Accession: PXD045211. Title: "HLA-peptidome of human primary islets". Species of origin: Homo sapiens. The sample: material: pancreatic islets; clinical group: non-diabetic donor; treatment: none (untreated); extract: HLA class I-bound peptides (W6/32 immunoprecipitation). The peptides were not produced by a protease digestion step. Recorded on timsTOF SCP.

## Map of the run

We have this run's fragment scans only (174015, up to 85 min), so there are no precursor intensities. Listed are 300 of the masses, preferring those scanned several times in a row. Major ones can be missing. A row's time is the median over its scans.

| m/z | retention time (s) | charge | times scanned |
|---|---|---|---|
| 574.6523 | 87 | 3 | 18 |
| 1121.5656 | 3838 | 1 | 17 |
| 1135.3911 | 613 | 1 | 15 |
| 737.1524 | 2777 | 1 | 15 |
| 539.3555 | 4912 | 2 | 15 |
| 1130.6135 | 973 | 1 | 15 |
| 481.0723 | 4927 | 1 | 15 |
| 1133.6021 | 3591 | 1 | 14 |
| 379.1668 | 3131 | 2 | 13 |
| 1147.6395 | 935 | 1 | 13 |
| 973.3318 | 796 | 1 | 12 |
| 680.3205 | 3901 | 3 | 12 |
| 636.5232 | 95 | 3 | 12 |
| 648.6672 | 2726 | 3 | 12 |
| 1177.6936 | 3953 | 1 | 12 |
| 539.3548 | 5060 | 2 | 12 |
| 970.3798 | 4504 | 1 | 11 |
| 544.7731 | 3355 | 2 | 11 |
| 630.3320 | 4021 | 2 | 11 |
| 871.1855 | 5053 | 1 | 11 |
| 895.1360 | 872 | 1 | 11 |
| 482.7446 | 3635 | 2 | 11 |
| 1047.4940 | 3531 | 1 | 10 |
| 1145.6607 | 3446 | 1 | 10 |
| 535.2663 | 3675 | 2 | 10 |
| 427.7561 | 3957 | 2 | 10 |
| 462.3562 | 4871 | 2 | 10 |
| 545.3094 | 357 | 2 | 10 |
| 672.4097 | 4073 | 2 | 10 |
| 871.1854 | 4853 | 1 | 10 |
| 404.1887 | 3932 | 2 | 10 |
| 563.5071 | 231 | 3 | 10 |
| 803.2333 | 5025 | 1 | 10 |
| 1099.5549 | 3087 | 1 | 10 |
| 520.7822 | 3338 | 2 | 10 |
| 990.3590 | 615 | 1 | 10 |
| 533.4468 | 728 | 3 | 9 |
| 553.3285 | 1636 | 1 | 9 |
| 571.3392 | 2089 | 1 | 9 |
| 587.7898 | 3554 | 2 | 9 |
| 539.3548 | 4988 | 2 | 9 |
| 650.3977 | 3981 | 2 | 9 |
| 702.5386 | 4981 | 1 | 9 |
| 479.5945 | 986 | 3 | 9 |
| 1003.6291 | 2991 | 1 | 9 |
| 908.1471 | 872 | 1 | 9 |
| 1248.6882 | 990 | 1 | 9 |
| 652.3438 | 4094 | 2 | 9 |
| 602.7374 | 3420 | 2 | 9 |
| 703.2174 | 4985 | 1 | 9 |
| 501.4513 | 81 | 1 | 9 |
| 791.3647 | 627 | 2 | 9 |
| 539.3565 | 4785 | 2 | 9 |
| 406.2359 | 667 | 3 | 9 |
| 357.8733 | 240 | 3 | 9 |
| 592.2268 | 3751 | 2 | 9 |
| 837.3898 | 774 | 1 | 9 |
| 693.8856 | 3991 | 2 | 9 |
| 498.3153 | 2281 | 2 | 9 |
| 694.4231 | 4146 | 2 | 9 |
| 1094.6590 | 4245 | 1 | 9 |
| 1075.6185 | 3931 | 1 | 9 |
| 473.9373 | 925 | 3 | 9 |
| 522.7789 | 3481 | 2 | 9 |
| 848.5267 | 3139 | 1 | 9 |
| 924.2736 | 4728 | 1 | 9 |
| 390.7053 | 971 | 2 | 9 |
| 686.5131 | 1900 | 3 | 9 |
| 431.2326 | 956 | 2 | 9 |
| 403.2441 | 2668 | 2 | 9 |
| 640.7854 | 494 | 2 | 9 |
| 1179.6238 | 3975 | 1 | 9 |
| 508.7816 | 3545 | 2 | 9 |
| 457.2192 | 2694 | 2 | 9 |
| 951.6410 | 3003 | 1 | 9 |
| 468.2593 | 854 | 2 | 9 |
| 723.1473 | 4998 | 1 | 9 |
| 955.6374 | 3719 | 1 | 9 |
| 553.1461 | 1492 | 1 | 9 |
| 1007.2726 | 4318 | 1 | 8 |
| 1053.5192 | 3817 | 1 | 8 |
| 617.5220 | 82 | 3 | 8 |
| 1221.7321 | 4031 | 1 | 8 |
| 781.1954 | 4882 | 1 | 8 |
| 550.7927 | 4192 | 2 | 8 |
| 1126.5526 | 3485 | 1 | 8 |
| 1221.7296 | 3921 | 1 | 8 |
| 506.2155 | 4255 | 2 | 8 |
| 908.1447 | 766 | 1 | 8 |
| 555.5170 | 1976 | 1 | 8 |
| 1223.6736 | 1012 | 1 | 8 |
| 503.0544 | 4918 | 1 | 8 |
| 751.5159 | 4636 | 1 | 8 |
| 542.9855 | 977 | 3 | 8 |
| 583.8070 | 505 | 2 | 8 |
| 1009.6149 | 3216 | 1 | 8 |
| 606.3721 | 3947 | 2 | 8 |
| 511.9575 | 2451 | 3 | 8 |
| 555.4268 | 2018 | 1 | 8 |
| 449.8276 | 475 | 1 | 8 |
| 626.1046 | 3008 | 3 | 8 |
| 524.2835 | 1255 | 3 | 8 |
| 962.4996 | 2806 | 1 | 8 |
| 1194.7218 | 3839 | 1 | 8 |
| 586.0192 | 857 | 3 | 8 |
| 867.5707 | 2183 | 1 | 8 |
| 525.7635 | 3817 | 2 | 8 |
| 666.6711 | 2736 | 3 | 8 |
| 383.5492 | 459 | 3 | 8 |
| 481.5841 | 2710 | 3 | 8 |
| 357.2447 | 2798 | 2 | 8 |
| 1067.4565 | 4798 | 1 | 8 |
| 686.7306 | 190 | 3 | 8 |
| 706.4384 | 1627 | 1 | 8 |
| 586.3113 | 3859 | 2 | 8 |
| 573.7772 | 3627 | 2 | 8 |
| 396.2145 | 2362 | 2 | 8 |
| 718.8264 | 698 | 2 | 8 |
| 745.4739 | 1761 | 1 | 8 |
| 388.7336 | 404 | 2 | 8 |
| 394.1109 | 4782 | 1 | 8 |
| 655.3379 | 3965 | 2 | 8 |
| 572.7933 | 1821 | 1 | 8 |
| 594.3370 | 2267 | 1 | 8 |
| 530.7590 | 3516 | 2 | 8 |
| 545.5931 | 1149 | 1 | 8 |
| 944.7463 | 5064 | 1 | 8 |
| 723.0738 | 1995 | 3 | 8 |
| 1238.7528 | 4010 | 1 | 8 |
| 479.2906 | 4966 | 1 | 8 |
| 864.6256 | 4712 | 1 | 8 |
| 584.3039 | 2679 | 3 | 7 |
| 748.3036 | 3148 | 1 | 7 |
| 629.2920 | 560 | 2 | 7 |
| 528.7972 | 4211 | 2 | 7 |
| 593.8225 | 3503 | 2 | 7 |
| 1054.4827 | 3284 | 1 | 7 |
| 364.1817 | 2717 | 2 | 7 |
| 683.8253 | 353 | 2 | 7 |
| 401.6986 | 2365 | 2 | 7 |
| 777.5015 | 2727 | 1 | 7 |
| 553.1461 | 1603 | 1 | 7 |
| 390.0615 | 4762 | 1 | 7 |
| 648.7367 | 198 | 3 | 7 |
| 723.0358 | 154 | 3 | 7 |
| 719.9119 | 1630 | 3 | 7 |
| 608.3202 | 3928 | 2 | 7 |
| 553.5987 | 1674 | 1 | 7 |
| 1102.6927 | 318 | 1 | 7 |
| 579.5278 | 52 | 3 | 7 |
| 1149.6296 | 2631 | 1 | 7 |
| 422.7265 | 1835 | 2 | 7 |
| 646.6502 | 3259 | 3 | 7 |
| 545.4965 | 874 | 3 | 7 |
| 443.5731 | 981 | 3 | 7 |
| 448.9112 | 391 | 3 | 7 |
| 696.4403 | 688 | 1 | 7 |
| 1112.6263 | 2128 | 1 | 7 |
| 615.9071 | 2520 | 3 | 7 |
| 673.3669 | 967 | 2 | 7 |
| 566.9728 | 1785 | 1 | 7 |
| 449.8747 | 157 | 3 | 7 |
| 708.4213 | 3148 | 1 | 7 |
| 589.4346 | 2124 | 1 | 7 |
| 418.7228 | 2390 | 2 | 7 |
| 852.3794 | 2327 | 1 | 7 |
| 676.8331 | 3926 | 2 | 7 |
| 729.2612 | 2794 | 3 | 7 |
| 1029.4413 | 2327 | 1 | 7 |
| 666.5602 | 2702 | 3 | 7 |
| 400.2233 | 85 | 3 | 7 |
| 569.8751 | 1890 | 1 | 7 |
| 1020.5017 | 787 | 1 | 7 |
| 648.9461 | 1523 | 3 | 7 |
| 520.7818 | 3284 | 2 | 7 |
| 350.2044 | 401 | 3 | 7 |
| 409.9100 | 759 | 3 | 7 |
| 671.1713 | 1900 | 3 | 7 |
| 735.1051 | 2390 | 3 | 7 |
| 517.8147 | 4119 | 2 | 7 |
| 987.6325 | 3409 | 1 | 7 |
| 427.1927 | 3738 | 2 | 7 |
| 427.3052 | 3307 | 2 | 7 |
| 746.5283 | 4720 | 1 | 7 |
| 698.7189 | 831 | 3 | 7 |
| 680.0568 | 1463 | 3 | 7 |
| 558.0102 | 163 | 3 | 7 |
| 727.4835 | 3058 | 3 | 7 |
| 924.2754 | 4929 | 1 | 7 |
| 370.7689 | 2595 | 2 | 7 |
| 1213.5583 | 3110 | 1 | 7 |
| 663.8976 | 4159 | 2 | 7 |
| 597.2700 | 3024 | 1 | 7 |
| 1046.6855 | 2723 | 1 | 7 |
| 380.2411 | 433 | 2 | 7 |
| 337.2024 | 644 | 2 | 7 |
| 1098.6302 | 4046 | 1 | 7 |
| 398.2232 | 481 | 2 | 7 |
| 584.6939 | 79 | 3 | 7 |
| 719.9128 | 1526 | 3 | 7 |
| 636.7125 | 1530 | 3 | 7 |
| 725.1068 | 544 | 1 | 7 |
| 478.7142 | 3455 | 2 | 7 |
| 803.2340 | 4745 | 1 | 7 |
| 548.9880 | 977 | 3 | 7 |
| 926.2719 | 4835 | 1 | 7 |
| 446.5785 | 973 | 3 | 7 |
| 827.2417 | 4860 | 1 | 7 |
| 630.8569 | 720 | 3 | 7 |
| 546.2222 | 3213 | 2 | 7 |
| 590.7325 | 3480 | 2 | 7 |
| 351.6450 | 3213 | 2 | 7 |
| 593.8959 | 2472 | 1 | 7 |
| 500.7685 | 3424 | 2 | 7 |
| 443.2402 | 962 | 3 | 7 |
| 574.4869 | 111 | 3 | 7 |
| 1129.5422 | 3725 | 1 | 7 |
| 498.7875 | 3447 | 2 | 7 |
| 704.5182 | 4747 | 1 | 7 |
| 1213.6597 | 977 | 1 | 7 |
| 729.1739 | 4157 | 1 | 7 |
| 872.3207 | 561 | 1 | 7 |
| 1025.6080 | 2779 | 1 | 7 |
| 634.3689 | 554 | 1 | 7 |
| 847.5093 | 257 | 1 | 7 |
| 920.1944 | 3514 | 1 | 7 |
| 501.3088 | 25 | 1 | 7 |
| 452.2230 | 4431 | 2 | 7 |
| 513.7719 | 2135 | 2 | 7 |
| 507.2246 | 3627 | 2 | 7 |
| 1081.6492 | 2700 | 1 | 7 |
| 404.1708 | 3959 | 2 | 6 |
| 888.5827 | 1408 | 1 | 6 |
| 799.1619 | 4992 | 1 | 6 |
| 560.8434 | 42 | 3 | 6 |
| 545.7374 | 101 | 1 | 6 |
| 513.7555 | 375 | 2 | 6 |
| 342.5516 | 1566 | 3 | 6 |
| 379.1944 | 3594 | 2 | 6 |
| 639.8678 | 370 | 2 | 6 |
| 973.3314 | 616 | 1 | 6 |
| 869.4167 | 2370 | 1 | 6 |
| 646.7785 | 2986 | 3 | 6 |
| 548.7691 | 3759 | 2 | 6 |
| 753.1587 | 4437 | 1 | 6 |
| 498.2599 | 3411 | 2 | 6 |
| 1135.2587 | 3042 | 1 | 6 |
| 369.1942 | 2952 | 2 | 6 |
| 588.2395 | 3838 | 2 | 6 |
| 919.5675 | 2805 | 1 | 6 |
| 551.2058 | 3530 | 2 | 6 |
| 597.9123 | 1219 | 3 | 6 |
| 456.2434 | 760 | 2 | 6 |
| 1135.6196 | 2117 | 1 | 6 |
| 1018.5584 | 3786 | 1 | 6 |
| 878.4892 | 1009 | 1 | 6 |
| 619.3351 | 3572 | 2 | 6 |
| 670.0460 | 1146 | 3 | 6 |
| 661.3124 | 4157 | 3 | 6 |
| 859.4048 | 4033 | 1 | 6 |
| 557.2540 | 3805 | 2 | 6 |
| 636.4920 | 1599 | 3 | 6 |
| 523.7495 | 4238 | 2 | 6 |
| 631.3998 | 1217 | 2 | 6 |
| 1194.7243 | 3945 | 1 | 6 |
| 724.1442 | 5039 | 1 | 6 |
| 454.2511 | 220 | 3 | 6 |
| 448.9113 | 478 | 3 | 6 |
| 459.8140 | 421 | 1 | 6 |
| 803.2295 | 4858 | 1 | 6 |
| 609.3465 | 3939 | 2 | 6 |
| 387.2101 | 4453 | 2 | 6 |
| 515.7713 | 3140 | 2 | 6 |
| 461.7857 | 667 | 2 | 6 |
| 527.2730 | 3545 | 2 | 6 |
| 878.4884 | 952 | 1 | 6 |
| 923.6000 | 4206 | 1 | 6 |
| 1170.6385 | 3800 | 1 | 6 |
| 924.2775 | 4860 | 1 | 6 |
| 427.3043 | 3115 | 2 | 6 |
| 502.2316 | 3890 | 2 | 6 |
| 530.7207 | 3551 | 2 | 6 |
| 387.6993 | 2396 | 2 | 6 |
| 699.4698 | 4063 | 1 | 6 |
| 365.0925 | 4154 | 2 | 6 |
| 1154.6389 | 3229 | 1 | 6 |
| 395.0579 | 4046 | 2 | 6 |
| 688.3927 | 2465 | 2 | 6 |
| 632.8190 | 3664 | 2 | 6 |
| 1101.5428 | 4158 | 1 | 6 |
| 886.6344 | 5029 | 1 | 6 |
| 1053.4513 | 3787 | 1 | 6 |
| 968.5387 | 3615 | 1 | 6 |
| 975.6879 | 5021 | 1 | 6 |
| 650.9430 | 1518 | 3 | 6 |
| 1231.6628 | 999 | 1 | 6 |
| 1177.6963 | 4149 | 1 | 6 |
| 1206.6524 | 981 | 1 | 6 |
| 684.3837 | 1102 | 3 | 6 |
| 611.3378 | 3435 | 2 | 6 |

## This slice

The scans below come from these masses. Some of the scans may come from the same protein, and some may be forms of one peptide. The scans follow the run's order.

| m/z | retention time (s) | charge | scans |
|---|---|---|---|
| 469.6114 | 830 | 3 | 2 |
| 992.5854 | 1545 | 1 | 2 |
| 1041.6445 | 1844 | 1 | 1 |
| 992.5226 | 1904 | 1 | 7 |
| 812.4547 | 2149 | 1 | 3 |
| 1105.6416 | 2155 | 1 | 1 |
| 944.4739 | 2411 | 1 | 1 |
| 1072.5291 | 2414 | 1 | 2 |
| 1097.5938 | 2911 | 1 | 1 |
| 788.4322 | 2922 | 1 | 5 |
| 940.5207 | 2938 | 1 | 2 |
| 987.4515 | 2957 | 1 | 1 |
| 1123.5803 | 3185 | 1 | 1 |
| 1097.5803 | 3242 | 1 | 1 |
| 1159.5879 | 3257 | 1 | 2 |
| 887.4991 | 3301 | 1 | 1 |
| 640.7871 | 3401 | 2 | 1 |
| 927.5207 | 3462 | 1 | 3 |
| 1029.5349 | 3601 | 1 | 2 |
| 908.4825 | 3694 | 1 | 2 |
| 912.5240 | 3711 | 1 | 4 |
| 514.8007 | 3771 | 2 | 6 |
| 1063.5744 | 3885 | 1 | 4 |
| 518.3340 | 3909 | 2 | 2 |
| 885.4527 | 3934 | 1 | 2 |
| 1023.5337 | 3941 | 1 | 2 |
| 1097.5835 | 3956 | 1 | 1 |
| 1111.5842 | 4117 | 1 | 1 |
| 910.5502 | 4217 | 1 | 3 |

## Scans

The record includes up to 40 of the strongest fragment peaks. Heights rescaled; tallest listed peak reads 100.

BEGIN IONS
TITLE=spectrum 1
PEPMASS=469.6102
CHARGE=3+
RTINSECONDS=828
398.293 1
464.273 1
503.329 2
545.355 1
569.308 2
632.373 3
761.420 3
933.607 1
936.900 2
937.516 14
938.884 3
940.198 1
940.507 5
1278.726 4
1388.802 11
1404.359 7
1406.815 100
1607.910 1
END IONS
Fragment annotation: 398.293 is b3; 503.329 is y4; 545.355 is b4; 569.308 is y9 2+; 632.373 is y5; 761.420 is y6; 1406.815 is prec
Peptide: RIKFTEESRIK (prob. 90%)
Protein: Choline kinase alpha (CHKA, P35790)

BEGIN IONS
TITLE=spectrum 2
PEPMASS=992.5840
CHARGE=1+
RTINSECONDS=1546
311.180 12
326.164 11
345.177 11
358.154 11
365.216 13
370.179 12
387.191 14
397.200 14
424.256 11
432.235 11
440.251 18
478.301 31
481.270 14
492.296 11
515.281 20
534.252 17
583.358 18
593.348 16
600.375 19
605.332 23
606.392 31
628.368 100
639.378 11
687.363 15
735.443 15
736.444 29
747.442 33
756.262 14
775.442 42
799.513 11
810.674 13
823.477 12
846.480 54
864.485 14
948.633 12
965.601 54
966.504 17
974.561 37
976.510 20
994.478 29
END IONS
Fragment annotation: 345.177 is internal SEK; 365.216 is y3; 387.191 is b4; 478.301 is y4; 515.281 is b5; 600.375 is a6; 606.392 is y5; 628.368 is b6; 735.443 is y6; 747.442 is a7; 775.442 is b7; 846.480 is b8; 974.561 is prec-H2O
Peptide: GLSEKIFAK (prob. 98%)
Protein: Nucleolar GTP-binding protein 2 (GNL2, Q13823)

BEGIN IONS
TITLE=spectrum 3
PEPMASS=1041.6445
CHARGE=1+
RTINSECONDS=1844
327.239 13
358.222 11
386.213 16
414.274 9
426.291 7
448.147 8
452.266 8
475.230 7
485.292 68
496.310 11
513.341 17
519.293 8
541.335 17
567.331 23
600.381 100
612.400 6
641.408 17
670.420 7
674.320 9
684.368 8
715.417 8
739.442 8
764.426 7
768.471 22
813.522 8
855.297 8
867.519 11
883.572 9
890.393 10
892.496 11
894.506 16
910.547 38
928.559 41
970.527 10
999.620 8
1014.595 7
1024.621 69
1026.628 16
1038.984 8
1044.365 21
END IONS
Fragment annotation: 513.341 is a5; 541.335 is b5; 600.381 is y5; 910.547 is b8; 928.559 is y8; 1024.621 is prec-NH3
Peptide: LTLNVVNRL (prob. 65%); else KVVDVVRNL (prob. 25%); else anything else (prob. 10%)
Different peptides fit this precursor.

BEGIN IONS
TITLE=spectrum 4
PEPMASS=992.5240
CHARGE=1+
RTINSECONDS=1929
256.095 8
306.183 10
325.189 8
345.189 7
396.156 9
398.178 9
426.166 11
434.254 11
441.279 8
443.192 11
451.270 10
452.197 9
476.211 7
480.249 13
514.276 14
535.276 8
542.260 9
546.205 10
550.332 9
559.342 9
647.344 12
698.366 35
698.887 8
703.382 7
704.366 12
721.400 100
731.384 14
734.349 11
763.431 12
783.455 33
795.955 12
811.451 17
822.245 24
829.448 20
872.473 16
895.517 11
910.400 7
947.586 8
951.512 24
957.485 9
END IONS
Fragment annotation: 426.166 is b5-NH3; 443.192 is b5; 451.270 is y3; 542.260 is b6; 550.332 is y4; 647.344 is y5-NH3; 698.366 is b7; 704.366 is y6-NH3; 721.400 is y6; 783.455 is a8; 811.451 is b8
Peptide: GVDGNVRLY (prob. 99%)
Protein: WD repeat-containing protein 1 (WDR1, O75083)

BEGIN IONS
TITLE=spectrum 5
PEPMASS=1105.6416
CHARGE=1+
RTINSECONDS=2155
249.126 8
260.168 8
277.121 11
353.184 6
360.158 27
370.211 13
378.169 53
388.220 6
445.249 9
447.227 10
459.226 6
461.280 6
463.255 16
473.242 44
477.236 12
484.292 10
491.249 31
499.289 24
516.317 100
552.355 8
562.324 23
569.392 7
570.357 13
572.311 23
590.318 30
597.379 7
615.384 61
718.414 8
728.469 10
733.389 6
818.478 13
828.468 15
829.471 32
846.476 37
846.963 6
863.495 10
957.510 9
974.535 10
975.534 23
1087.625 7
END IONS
Fragment annotation: 249.126 is a2; 277.121 is b2; 370.211 is y3-H2O; 378.169 is b3; 388.220 is y3; 463.255 is a4; 473.242 is b4-H2O; 484.292 is internal VKQQ; 491.249 is b4; 499.289 is y4-NH3; 516.317 is y4; 562.324 is a5; 572.311 is b5-H2O; 590.318 is b5; 615.384 is y5; 718.414 is b6; 728.469 is y6; 818.478 is a7; 828.468 is b7-H2O; 846.476 is b7; 957.510 is b8-NH3; 974.535 is b8; 1087.625 is prec-H2O
Peptide: FETIVKQQI (prob. 99%)
Protein: Interferon-induced GTP-binding protein Mx1 (MX1, P20591)

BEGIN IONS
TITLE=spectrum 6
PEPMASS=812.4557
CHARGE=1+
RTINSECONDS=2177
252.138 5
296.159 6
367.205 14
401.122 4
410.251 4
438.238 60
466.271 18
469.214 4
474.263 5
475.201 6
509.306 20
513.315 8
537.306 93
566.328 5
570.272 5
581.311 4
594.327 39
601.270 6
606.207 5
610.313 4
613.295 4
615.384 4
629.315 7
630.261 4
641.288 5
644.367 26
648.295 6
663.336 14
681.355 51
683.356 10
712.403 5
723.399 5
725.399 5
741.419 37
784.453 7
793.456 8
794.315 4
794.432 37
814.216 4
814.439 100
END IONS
Fragment annotation: 296.159 is internal PPT; 367.205 is b4; 438.238 is b5; 466.271 is internal PPTAV; 509.306 is a6; 537.306 is b6; 566.328 is a7; 594.327 is b7; 644.367 is y7; 681.355 is b8; 723.399 is y8-H2O; 741.419 is y8
Peptide: APPTAVGSL (prob. 99%)
Protein: Myc-associated zinc finger protein (MAZ, P56270)

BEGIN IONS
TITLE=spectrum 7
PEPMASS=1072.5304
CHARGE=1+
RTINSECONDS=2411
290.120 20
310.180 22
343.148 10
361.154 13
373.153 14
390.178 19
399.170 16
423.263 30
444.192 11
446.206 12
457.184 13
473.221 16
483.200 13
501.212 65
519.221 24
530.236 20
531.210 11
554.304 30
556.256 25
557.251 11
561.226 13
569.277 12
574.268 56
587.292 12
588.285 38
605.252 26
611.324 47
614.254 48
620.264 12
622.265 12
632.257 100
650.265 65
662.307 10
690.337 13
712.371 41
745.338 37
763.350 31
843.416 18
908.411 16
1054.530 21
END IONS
Fragment annotation: 290.120 is internal GTM; 310.180 is y2; 361.154 is b4; 423.263 is y3; 444.192 is b5-H2O; 501.212 is b6-H2O; 519.221 is b6; 554.304 is y4; 611.324 is y5; 622.265 is a7; 632.257 is b7-H2O; 650.265 is b7; 712.371 is y6; 745.338 is b8-H2O; 763.350 is b8; 843.416 is y7; 908.411 is b9-H2O
Peptide: AGTMTGMLYK (prob. 99%)
Protein: Mitochondrial import inner membrane translocase subunit Tim23B (TIMM23B, Q5SRD1) (or a close relative)

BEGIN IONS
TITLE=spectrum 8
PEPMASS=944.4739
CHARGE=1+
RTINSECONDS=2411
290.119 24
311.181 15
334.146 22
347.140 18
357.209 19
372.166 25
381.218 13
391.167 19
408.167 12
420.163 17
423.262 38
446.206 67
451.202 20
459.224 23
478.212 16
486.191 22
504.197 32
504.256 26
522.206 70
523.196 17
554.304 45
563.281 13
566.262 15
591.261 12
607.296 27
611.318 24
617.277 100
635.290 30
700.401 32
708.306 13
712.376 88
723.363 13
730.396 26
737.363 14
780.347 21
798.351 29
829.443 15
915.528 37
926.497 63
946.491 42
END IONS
Relative to scan 7, the neutral mass is about 128.06 Da lighter. Shared peaks include scan 7's y3, y4, y5 and y6. Moved by the same mass: that scan's b6 to 391.167 (b4 here), b7 to 522.206 (b5 here), b8 to 635.290 (b6 here).
Fragment annotation: 290.119 is internal MTG; 334.146 is b3; 391.167 is b4; 423.262 is y3; 504.197 is b5-H2O; 522.206 is b5; 554.304 is y4; 607.296 is a6; 611.318 is y5; 617.277 is b6-H2O; 635.290 is b6; 712.376 is y6; 780.347 is b7-H2O; 798.351 is b7
Peptide: TMTGMLYK (prob. 99%)
Protein: Mitochondrial import inner membrane translocase subunit Tim23B (TIMM23B, Q5SRD1) (or a close relative)

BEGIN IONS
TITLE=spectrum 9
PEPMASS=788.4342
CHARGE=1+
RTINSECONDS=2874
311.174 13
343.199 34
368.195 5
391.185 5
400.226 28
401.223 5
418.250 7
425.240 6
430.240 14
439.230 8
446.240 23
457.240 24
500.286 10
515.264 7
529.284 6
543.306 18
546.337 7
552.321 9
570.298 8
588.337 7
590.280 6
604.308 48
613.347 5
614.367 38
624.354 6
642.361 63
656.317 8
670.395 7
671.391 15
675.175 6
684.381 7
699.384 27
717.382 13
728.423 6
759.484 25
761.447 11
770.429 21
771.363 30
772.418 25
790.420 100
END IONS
Fragment annotation: 311.174 is internal GGPV; 343.199 is y4; 418.250 is a5; 446.240 is b5; 457.240 is y6; 604.308 is y7; 614.367 is a7; 624.354 is b7-H2O; 642.361 is b7; 671.391 is a8; 699.384 is b8; 770.429 is prec-H2O
Peptide: ALFGGPVGA (prob. 98%)
Protein: Calmodulin-binding transcription activator 2 (CAMTA2, O94983)

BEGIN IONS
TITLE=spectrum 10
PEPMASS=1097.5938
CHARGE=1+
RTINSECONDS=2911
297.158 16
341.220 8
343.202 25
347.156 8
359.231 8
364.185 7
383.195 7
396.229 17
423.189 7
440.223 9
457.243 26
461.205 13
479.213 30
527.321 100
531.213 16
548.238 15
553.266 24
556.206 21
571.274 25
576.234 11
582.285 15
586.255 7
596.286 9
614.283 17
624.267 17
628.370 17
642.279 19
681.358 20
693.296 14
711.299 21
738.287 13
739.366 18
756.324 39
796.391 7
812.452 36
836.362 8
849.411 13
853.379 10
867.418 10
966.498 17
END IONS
Fragment annotation: 297.158 is internal PAQ; 341.220 is y3-H2O; 359.231 is y3; 383.195 is b4; 396.229 is internal PAQV; 527.321 is y5; 553.266 is b6-H2O; 571.274 is b6; 582.285 is internal PSTPAQ; 628.370 is y6; 739.366 is b8; 812.452 is y8; 849.411 is b9-H2O; 867.418 is b9; 966.498 is b10
Peptide: GLDPSTPAQVI (prob. 99%)
Protein: Phosphatidate phosphatase LPIN1 (LPIN1, Q14693)
Probably co-isolated: SLYDYNPNL (1+, m/z 1098.52): 343.202 is y3; 364.185 is b3; 457.243 is y4; 479.213 is b4; 642.279 is b5; 756.324 is b6; 853.379 is b7

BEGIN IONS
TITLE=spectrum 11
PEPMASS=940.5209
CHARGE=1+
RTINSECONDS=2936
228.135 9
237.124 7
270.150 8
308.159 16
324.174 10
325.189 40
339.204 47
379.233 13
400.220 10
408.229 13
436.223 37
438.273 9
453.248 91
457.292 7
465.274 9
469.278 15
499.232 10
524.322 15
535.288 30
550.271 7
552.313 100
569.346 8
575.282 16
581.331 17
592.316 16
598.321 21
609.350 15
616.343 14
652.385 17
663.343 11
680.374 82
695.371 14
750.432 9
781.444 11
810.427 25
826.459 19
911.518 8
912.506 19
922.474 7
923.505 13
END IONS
Fragment annotation: 228.135 is internal QV; 325.189 is b3; 339.204 is internal PLQ; 436.223 is b4-NH3; 438.273 is internal PLQV; 453.248 is b4; 524.322 is a5; 535.288 is b5-NH3; 552.313 is b5; 592.316 is b6-NH3; 598.321 is y6-H2O; 609.350 is b6; 616.343 is y6; 652.385 is a7; 663.343 is b7-NH3; 680.374 is b7; 826.459 is y8; 922.474 is prec-H2O; 923.505 is prec-NH3
Peptide: NPLQVGAEL (prob. 99%)
Protein: Myc-associated zinc finger protein (MAZ, P56270)

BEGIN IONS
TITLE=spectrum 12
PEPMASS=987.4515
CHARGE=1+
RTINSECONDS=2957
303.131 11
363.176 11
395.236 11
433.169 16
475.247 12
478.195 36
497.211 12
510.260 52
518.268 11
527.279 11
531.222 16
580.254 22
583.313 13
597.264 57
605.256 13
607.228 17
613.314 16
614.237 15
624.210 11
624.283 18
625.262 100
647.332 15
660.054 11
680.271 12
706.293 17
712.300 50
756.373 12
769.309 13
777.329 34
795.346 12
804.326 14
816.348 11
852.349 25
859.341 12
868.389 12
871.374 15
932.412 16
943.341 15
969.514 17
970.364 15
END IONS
Fragment annotation: 363.176 is b3; 478.195 is b4; 497.211 is internal FDFS; 510.260 is y5; 597.264 is a5; 625.262 is b5; 712.300 is b6; 795.346 is b7-H2O; 852.349 is b8-H2O
Peptide: SQFDFSTGV (prob. 98%)
Protein: DNA-dependent protein kinase catalytic subunit (PRKDC, P78527)

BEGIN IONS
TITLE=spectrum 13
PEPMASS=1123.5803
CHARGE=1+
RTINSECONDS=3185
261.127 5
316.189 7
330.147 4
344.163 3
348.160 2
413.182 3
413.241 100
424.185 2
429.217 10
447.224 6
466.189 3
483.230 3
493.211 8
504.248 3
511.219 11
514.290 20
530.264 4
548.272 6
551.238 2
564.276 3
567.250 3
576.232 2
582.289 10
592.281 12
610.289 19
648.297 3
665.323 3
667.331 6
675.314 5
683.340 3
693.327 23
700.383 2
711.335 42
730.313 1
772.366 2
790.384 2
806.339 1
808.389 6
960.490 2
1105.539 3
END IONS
Fragment annotation: 261.127 is b2; 316.189 is y3; 330.147 is internal PYS-H2O; 348.160 is internal PYS; 413.241 is y4; 424.185 is b3; 447.224 is internal PYSV; 483.230 is a4; 511.219 is b4; 514.290 is y5; 548.272 is internal PYSVT; 582.289 is a5; 592.281 is b5-H2O; 610.289 is b5; 683.340 is a6; 693.327 is b6-H2O; 700.383 is y7; 711.335 is b6; 790.384 is b7-H2O; 808.389 is b7; 960.490 is y9; 1105.539 is prec-H2O
Peptide: YPYSVTPPSL (prob. 99%)
Protein: Zinc finger SWIM domain-containing protein 8 (ZSWIM8, A7E2V4)

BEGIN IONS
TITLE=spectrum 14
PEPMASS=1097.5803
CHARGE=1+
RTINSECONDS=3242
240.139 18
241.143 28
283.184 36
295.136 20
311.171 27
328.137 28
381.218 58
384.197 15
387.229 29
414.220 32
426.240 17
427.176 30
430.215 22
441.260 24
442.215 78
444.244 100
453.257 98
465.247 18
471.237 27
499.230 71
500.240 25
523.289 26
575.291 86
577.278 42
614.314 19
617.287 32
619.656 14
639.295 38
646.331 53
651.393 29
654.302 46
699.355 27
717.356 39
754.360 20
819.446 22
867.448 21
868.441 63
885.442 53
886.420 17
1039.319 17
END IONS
Fragment annotation: 240.139 is internal PAA; 311.171 is internal PAAA; 381.218 is b4; 387.229 is y4; 442.215 is internal PAAAM; 444.244 is y5; 499.230 is internal PAAAMG; 500.240 is internal PAAAMG isotope; 523.289 is b6; 575.291 is y6; 646.331 is y7; 654.302 is b7; 699.355 is y8-H2O; 717.356 is y8; 867.448 is y10-H2O; 885.442 is y10
Peptide: (ac)-AVPAAAMGPSAL (prob. 99%)
Protein: THO complex subunit 3 (THOC3, Q96J01)

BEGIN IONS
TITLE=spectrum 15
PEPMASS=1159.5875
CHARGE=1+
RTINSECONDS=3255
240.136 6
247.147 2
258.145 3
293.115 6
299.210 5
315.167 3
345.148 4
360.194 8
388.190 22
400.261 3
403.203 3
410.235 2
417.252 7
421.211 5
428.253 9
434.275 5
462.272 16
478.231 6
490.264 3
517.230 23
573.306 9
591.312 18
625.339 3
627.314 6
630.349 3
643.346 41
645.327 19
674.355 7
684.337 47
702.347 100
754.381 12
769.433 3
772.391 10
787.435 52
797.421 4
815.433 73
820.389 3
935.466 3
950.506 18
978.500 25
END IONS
Fragment annotation: 240.136 is internal EK-H2O; 258.145 is internal EK; 293.115 is internal YE; 299.210 is internal KGL; 315.167 is internal EKG; 345.148 is y2; 360.194 is a3; 388.190 is b3; 403.203 is internal YEK-H2O; 421.211 is internal YEK; 428.253 is internal EKGL; 462.272 is internal KGLY; 478.231 is internal YEKG; 517.230 is b4; 627.314 is b5-H2O; 643.346 is y5; 645.327 is b5; 674.355 is a6; 684.337 is b6-H2O; 702.347 is b6; 754.381 is y6-H2O; 772.391 is y6; 787.435 is a7; 797.421 is b7-H2O; 815.433 is b7; 935.466 is y7; 950.506 is a8; 978.500 is b8
Peptide: (pyro)-QLYEKGLYY (prob. 99%)
Protein: WD repeat-containing protein 19 (WDR19, Q8NEZ3)

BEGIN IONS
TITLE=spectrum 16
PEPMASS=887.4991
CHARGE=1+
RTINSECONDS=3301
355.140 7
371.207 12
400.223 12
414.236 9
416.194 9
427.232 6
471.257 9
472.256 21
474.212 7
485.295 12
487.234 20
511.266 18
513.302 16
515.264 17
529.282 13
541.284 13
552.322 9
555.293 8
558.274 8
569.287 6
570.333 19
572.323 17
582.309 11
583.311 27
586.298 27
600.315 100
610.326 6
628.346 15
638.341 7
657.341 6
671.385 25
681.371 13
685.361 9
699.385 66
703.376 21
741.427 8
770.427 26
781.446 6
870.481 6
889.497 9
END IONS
Fragment annotation: 371.207 is b3; 416.194 is internal WTGA; 472.256 is b4; 511.266 is b5-H2O; 529.282 is b5; 572.323 is a6; 582.309 is b6-H2O; 600.315 is b6; 671.385 is a7; 681.371 is b7-H2O; 685.361 is y7-H2O; 699.385 is b7; 703.376 is y7; 770.427 is b8; 870.481 is prec-NH3
Peptide: AIWTGAVAV (prob. 99%)
Protein: Transmembrane protein 176A (TMEM176A, Q96HP8)

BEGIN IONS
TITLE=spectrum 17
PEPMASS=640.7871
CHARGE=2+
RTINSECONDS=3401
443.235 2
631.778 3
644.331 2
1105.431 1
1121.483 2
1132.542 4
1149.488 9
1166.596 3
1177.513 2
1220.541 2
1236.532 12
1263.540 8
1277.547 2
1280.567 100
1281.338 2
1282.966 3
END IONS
Fragment annotation: none made
Peptide: not identified

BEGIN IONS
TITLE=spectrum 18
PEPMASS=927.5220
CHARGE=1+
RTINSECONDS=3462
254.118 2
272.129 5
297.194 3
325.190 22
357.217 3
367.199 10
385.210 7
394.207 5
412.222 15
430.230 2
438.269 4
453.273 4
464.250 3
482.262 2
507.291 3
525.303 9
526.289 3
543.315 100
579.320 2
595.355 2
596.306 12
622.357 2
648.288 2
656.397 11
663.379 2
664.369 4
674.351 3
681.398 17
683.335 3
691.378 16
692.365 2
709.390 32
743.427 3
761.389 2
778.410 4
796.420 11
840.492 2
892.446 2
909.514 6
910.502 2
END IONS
Fragment annotation: 272.129 is b3; 325.190 is internal LPN; 357.217 is a4; 367.199 is b4-H2O; 385.210 is b4; 412.222 is internal SLPN; 438.269 is internal LPNI; 464.250 is b5-H2O; 482.262 is b5; 525.303 is y5-H2O; 526.289 is y5-NH3; 543.315 is y5; 596.306 is b6; 622.357 is internal PSLPNI; 656.397 is y6; 681.398 is a7; 691.378 is b7-H2O; 692.365 is b7-NH3; 709.390 is b7; 743.427 is y7; 778.410 is b8-H2O; 796.420 is b8; 840.492 is y8; 909.514 is prec-H2O; 910.502 is prec-NH3
Peptide: SPSLPNISL (prob. 99%)
Protein: Histone deacetylase 5 (HDAC5, Q9UQL6)

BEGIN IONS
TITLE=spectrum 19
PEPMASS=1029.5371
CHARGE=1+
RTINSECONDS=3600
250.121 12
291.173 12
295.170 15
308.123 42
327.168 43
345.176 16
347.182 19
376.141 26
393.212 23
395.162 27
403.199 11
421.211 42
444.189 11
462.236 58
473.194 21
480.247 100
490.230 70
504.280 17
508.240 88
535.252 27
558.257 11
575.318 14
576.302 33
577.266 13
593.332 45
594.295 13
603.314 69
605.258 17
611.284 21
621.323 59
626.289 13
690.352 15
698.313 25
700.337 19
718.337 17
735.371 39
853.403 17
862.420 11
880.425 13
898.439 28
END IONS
Fragment annotation: 295.170 is y2; 308.123 is internal SGY; 327.168 is b4-H2O; 345.176 is b4; 421.211 is internal LSGY; 480.247 is a5; 490.230 is b5-H2O; 504.280 is y4-H2O; 508.240 is b5; 593.332 is a6; 603.314 is b6-H2O; 621.323 is b6; 718.337 is b7-NH3; 735.371 is b7; 880.425 is b8-H2O; 898.439 is b8
Peptide: SLSGYINYL (prob. 99%)
Protein: WD repeat-containing protein 1 (WDR1, O75083)

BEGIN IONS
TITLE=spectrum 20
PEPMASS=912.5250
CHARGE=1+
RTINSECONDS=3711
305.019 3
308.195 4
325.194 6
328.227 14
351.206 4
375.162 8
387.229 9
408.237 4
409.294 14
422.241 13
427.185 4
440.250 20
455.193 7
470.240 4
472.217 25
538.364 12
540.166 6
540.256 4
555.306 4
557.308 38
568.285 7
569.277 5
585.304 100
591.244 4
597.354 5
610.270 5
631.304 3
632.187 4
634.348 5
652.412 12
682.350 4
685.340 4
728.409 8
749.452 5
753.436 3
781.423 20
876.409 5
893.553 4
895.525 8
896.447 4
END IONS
Fragment annotation: 308.195 is internal PLP; 328.227 is y3; 375.162 is b3; 422.241 is internal PNPL; 455.193 is b4-NH3; 472.217 is b4; 538.364 is y5; 557.308 is a5; 568.285 is b5-NH3; 585.304 is b5; 652.412 is y6; 682.350 is b6; 749.452 is y7; 753.436 is a7; 781.423 is b7; 895.525 is prec-NH3
Peptide: YPNPLPVL (prob. 95%)
Protein: Vam6/Vps39-like protein (VPS39, Q96JC1)

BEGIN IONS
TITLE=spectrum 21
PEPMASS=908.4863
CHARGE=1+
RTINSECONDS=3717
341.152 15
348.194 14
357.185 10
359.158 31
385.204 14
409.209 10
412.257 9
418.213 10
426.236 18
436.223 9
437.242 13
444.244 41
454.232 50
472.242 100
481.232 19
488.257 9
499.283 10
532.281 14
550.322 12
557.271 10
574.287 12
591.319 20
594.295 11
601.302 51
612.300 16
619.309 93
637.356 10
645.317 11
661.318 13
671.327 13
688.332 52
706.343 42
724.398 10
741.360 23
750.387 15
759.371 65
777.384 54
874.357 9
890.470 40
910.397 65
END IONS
Fragment annotation: 341.152 is b4-H2O; 348.194 is internal SLF; 359.158 is b4; 385.204 is internal PSSL; 437.242 is y4; 444.244 is a5; 454.232 is b5-H2O; 472.242 is b5; 532.281 is internal PSSLF; 550.322 is y5; 591.319 is a6; 601.302 is b6-H2O; 619.309 is b6; 637.356 is y6; 688.332 is b7-H2O; 706.343 is b7; 724.398 is y7; 759.371 is b8-H2O; 777.384 is b8; 890.470 is prec-H2O
Peptide: SPSSLFSAL (prob. 99%)
Protein: Phosphatidate phosphatase LPIN1 (LPIN1, Q14693) (or a close relative)

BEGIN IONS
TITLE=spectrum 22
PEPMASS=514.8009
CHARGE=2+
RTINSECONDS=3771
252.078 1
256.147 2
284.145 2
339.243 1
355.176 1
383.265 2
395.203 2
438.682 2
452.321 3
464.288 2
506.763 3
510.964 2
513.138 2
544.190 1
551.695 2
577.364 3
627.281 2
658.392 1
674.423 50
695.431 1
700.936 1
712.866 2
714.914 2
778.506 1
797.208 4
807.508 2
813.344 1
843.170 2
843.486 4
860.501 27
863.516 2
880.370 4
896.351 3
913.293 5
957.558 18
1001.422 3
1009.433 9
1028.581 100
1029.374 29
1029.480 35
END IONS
Fragment annotation: 339.243 is internal PLK; 355.176 is b3; 452.321 is internal PLKL; 464.288 is y4; 577.364 is y5; 674.423 is y6; 843.486 is y7-NH3; 860.501 is y7; 863.516 is b8; 957.558 is y8; 1028.581 is prec
Peptide: APWPLKLGF (prob. 99%)
Protein: Unconventional myosin-IXb (MYO9B, Q13459)

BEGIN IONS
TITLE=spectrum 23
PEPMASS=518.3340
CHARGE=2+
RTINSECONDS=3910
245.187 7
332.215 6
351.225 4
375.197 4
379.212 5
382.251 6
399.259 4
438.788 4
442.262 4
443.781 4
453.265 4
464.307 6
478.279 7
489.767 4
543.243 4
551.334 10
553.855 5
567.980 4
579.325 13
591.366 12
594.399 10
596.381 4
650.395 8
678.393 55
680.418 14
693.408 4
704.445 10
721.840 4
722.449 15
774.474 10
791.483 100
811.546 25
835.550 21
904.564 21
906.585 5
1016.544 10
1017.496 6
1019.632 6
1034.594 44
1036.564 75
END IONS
Fragment annotation: 245.187 is y2; 379.212 is internal LQH; 442.262 is b4; 443.781 is b8-H2O 2+; 478.279 is internal LQHV; 551.334 is a5; 579.325 is b5; 594.399 is y5; 650.395 is a6; 678.393 is b6; 722.449 is y6; 791.483 is b7; 835.550 is y7; 904.564 is b8
Peptide: SLLQHVLLL (prob. 99%)
Protein: Histone deacetylase 5 (HDAC5, Q9UQL6)

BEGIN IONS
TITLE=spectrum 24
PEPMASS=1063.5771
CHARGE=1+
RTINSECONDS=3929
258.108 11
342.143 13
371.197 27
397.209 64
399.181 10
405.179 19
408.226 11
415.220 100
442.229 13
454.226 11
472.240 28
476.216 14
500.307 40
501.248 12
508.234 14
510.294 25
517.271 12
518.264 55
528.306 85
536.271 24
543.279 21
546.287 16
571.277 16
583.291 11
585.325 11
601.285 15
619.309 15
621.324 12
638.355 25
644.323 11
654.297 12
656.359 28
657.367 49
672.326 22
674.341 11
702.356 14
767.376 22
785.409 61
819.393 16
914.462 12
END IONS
Fragment annotation: 258.108 is internal QE; 371.197 is internal EIQ; 397.209 is b4-H2O; 405.179 is internal QEF; 415.220 is b4; 472.240 is internal TEIQ; 500.307 is a5; 510.294 is b5-H2O; 518.264 is y4-H2O; 528.306 is b5; 536.271 is y4; 638.355 is b6-H2O; 656.359 is b6; 785.409 is b7; 914.462 is b8-H2O
Peptide: ALTEIQEFI (prob. 99%)
Protein: DNA-dependent protein kinase catalytic subunit (PRKDC, P78527)

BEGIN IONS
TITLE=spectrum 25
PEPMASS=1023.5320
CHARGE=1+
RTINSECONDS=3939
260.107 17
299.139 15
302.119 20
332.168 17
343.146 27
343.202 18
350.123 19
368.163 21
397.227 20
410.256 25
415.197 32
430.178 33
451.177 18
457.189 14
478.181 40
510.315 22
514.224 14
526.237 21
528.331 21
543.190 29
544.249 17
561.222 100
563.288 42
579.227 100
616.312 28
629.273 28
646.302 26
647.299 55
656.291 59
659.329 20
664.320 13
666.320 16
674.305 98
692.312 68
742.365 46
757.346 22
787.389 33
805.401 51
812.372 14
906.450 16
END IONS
Fragment annotation: 260.107 is internal MQ; 343.202 is internal QTL; 350.123 is b3; 478.181 is b4; 561.222 is b5-H2O; 579.227 is b5; 664.320 is a6; 674.305 is b6-H2O; 692.312 is b6; 787.389 is b7-H2O; 805.401 is b7; 906.450 is b8
Peptide: SMMQTLLTV (prob. 99%)
Protein: Melanoma-associated antigen D2 (MAGED2, Q9UNF1)

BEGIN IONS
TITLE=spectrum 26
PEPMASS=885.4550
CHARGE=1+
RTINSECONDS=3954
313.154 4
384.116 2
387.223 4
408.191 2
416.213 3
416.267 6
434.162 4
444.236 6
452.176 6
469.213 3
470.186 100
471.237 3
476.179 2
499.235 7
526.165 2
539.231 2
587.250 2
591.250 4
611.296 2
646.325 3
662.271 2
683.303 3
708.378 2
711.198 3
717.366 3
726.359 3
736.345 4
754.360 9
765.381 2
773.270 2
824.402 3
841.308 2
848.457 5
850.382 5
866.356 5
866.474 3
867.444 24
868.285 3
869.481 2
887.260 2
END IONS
Against scan 14, the neutral mass is about 212.13 Da lighter. Shared peaks include scan 14's y4, y5, y7 and y8.
Fragment annotation: 313.154 is internal GPSA; 387.223 is y4; 444.236 is y5; 471.237 is a6; 499.235 is b6; 646.325 is y7; 683.303 is b8; 717.366 is y8; 726.359 is a9; 736.345 is b9-H2O; 754.360 is b9; 867.444 is prec-H2O
Peptide: PAAAMGPSAL (prob. 99%)
Protein: THO complex subunit 3 (THOC3, Q96J01)

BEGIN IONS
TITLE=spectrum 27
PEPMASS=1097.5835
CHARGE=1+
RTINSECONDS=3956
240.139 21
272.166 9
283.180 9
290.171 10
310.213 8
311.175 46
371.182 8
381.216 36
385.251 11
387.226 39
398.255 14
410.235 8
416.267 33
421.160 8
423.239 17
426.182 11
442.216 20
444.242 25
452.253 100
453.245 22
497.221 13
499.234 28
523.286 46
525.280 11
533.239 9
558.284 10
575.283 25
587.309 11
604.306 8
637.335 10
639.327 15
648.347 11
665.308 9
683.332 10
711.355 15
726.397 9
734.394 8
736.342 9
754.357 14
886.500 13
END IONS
Same precursor as scan 14, but 12 min later. The peaks in common include scan 14's b4, b6, y4, y5 and y6.
Fragment annotation: 240.139 is internal PAA; 272.166 is y3-H2O; 290.171 is y3; 311.175 is internal PAAA; 381.216 is b4; 387.226 is y4; 442.216 is internal PAAAM; 444.242 is y5; 452.253 is b5; 499.234 is internal PAAAMG; 523.286 is b6; 575.283 is y6; 711.355 is b8
Peptide: (ac)-AVPAAAMGPSAL (prob. 99%)
Protein: THO complex subunit 3 (THOC3, Q96J01)

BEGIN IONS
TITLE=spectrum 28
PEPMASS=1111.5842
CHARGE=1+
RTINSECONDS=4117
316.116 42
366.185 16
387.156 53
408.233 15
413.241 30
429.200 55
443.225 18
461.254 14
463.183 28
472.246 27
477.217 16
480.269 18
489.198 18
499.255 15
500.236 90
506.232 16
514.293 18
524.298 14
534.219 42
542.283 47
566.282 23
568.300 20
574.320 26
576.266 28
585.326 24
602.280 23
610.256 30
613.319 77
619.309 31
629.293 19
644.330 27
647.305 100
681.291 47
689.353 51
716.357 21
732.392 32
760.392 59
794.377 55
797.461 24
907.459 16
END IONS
Fragment annotation: 413.241 is b4; 499.255 is y4; 514.293 is a5; 542.283 is b5; 585.326 is a6; 613.319 is b6; 732.392 is a7; 760.392 is b7; 907.459 is b8
Peptide: ILADEAFFSV (prob. 99%)
Protein: DNA-dependent protein kinase catalytic subunit (PRKDC, P78527)

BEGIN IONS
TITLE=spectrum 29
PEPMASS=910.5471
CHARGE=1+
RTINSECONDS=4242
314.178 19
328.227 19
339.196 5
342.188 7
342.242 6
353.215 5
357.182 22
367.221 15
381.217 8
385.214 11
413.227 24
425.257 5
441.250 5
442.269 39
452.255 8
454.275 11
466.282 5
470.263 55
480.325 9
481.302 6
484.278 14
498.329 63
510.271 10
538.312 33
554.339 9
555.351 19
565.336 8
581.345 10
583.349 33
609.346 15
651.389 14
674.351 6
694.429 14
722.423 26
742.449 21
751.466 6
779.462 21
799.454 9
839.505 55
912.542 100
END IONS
Fragment annotation: 413.227 is b4; 441.250 is internal PFPV; 498.329 is y5; 510.271 is b5; 554.339 is internal PFPVL; 581.345 is a6; 609.346 is b6; 651.389 is internal PPFPVL; 694.429 is a7; 722.423 is b7; 742.449 is y7; 839.505 is y8
Peptide: APPFPVLGL (prob. 99%)
Protein: Myc-associated zinc finger protein (MAZ, P56270)

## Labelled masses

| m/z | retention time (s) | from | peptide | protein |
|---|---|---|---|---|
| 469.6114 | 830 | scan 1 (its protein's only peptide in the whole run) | RIKFTEESRIK | CHKA (rests on one peptide) |
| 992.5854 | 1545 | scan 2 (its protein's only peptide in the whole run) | GLSEKIFAK | GNL2 (rests on one peptide) |
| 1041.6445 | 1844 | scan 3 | LTLNVVNRL (uncertain) | - |
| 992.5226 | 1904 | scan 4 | GVDGNVRLY | WDR1 |
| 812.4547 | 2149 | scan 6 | APPTAVGSL | MAZ |
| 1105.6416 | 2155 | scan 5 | FETIVKQQI | MX1 |
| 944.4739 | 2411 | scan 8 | TMTGMLYK | TIMM23B (or a close relative) |
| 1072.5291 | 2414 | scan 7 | AGTMTGMLYK | TIMM23B (or a close relative) |
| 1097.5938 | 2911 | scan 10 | GLDPSTPAQVI | LPIN1 |
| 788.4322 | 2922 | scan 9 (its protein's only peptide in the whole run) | ALFGGPVGA | CAMTA2 (rests on one peptide) |
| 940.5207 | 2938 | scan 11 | NPLQVGAEL | MAZ |
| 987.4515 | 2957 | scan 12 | SQFDFSTGV | PRKDC |
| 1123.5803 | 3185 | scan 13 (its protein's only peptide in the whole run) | YPYSVTPPSL | ZSWIM8 (rests on one peptide) |
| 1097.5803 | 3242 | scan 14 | (ac)-AVPAAAMGPSAL | THOC3 |
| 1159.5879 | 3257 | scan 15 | (pyro)-QLYEKGLYY | WDR19 |
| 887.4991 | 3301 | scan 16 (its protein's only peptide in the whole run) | AIWTGAVAV | TMEM176A (rests on one peptide) |
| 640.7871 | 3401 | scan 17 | unlabelled | - |
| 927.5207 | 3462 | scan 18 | SPSLPNISL | HDAC5 |
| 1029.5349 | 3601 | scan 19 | SLSGYINYL | WDR1 |
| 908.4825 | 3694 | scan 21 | SPSSLFSAL | LPIN1 (or a close relative) |
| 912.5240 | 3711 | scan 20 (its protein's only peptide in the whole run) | YPNPLPVL | VPS39 (rests on one peptide) |
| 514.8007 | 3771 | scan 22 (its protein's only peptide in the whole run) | APWPLKLGF | MYO9B (rests on one peptide) |
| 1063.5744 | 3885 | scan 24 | ALTEIQEFI | PRKDC |
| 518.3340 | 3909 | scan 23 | SLLQHVLLL | HDAC5 |
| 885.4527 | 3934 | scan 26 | PAAAMGPSAL | THOC3 |
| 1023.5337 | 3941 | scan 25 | SMMQTLLTV | MAGED2 |
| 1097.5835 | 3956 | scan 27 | (ac)-AVPAAAMGPSAL | THOC3 |
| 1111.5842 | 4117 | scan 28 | ILADEAFFSV | PRKDC |
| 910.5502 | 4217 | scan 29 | APPFPVLGL | MAZ |

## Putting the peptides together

- Scans 4 and 19: 2 peptides of WD repeat-containing protein 1 (WDR1, O75083). These scans cover residues 296-304 and 464-472 of its 606 residues.
- Scans 6, 11 and 29: 3 peptides of Myc-associated zinc finger protein (MAZ, P56270). These scans cover residues 11-19, 40-48 and 451-459 of its 477 residues.
- Scans 7 and 8: 2 peptides of Mitochondrial import inner membrane translocase subunit Tim23B (TIMM23B, Q5SRD1). These scans cover residues 160-169 of its 188 residues. Each could also come from a close relative.
- Scans 10 and 21: 2 peptides of Phosphatidate phosphatase LPIN1 (LPIN1, Q14693). These scans cover residues 130-140 and 755-763 of its 890 residues. 1 of the peptides could also come from a close relative.
- Scans 12, 24 and 28: 3 peptides of DNA-dependent protein kinase catalytic subunit (PRKDC, P78527). These scans cover residues 544-553, 2041-2049 and 3134-3142 of its 4128 residues.
- Scans 14, 26 and 27: 2 peptides of THO complex subunit 3 (THOC3, Q96J01). These scans cover residues 2-13 of its 351 residues.
- Scans 18 and 23: 2 peptides of Histone deacetylase 5 (HDAC5, Q9UQL6). These scans cover residues 366-374 and 443-451 of its 1122 residues.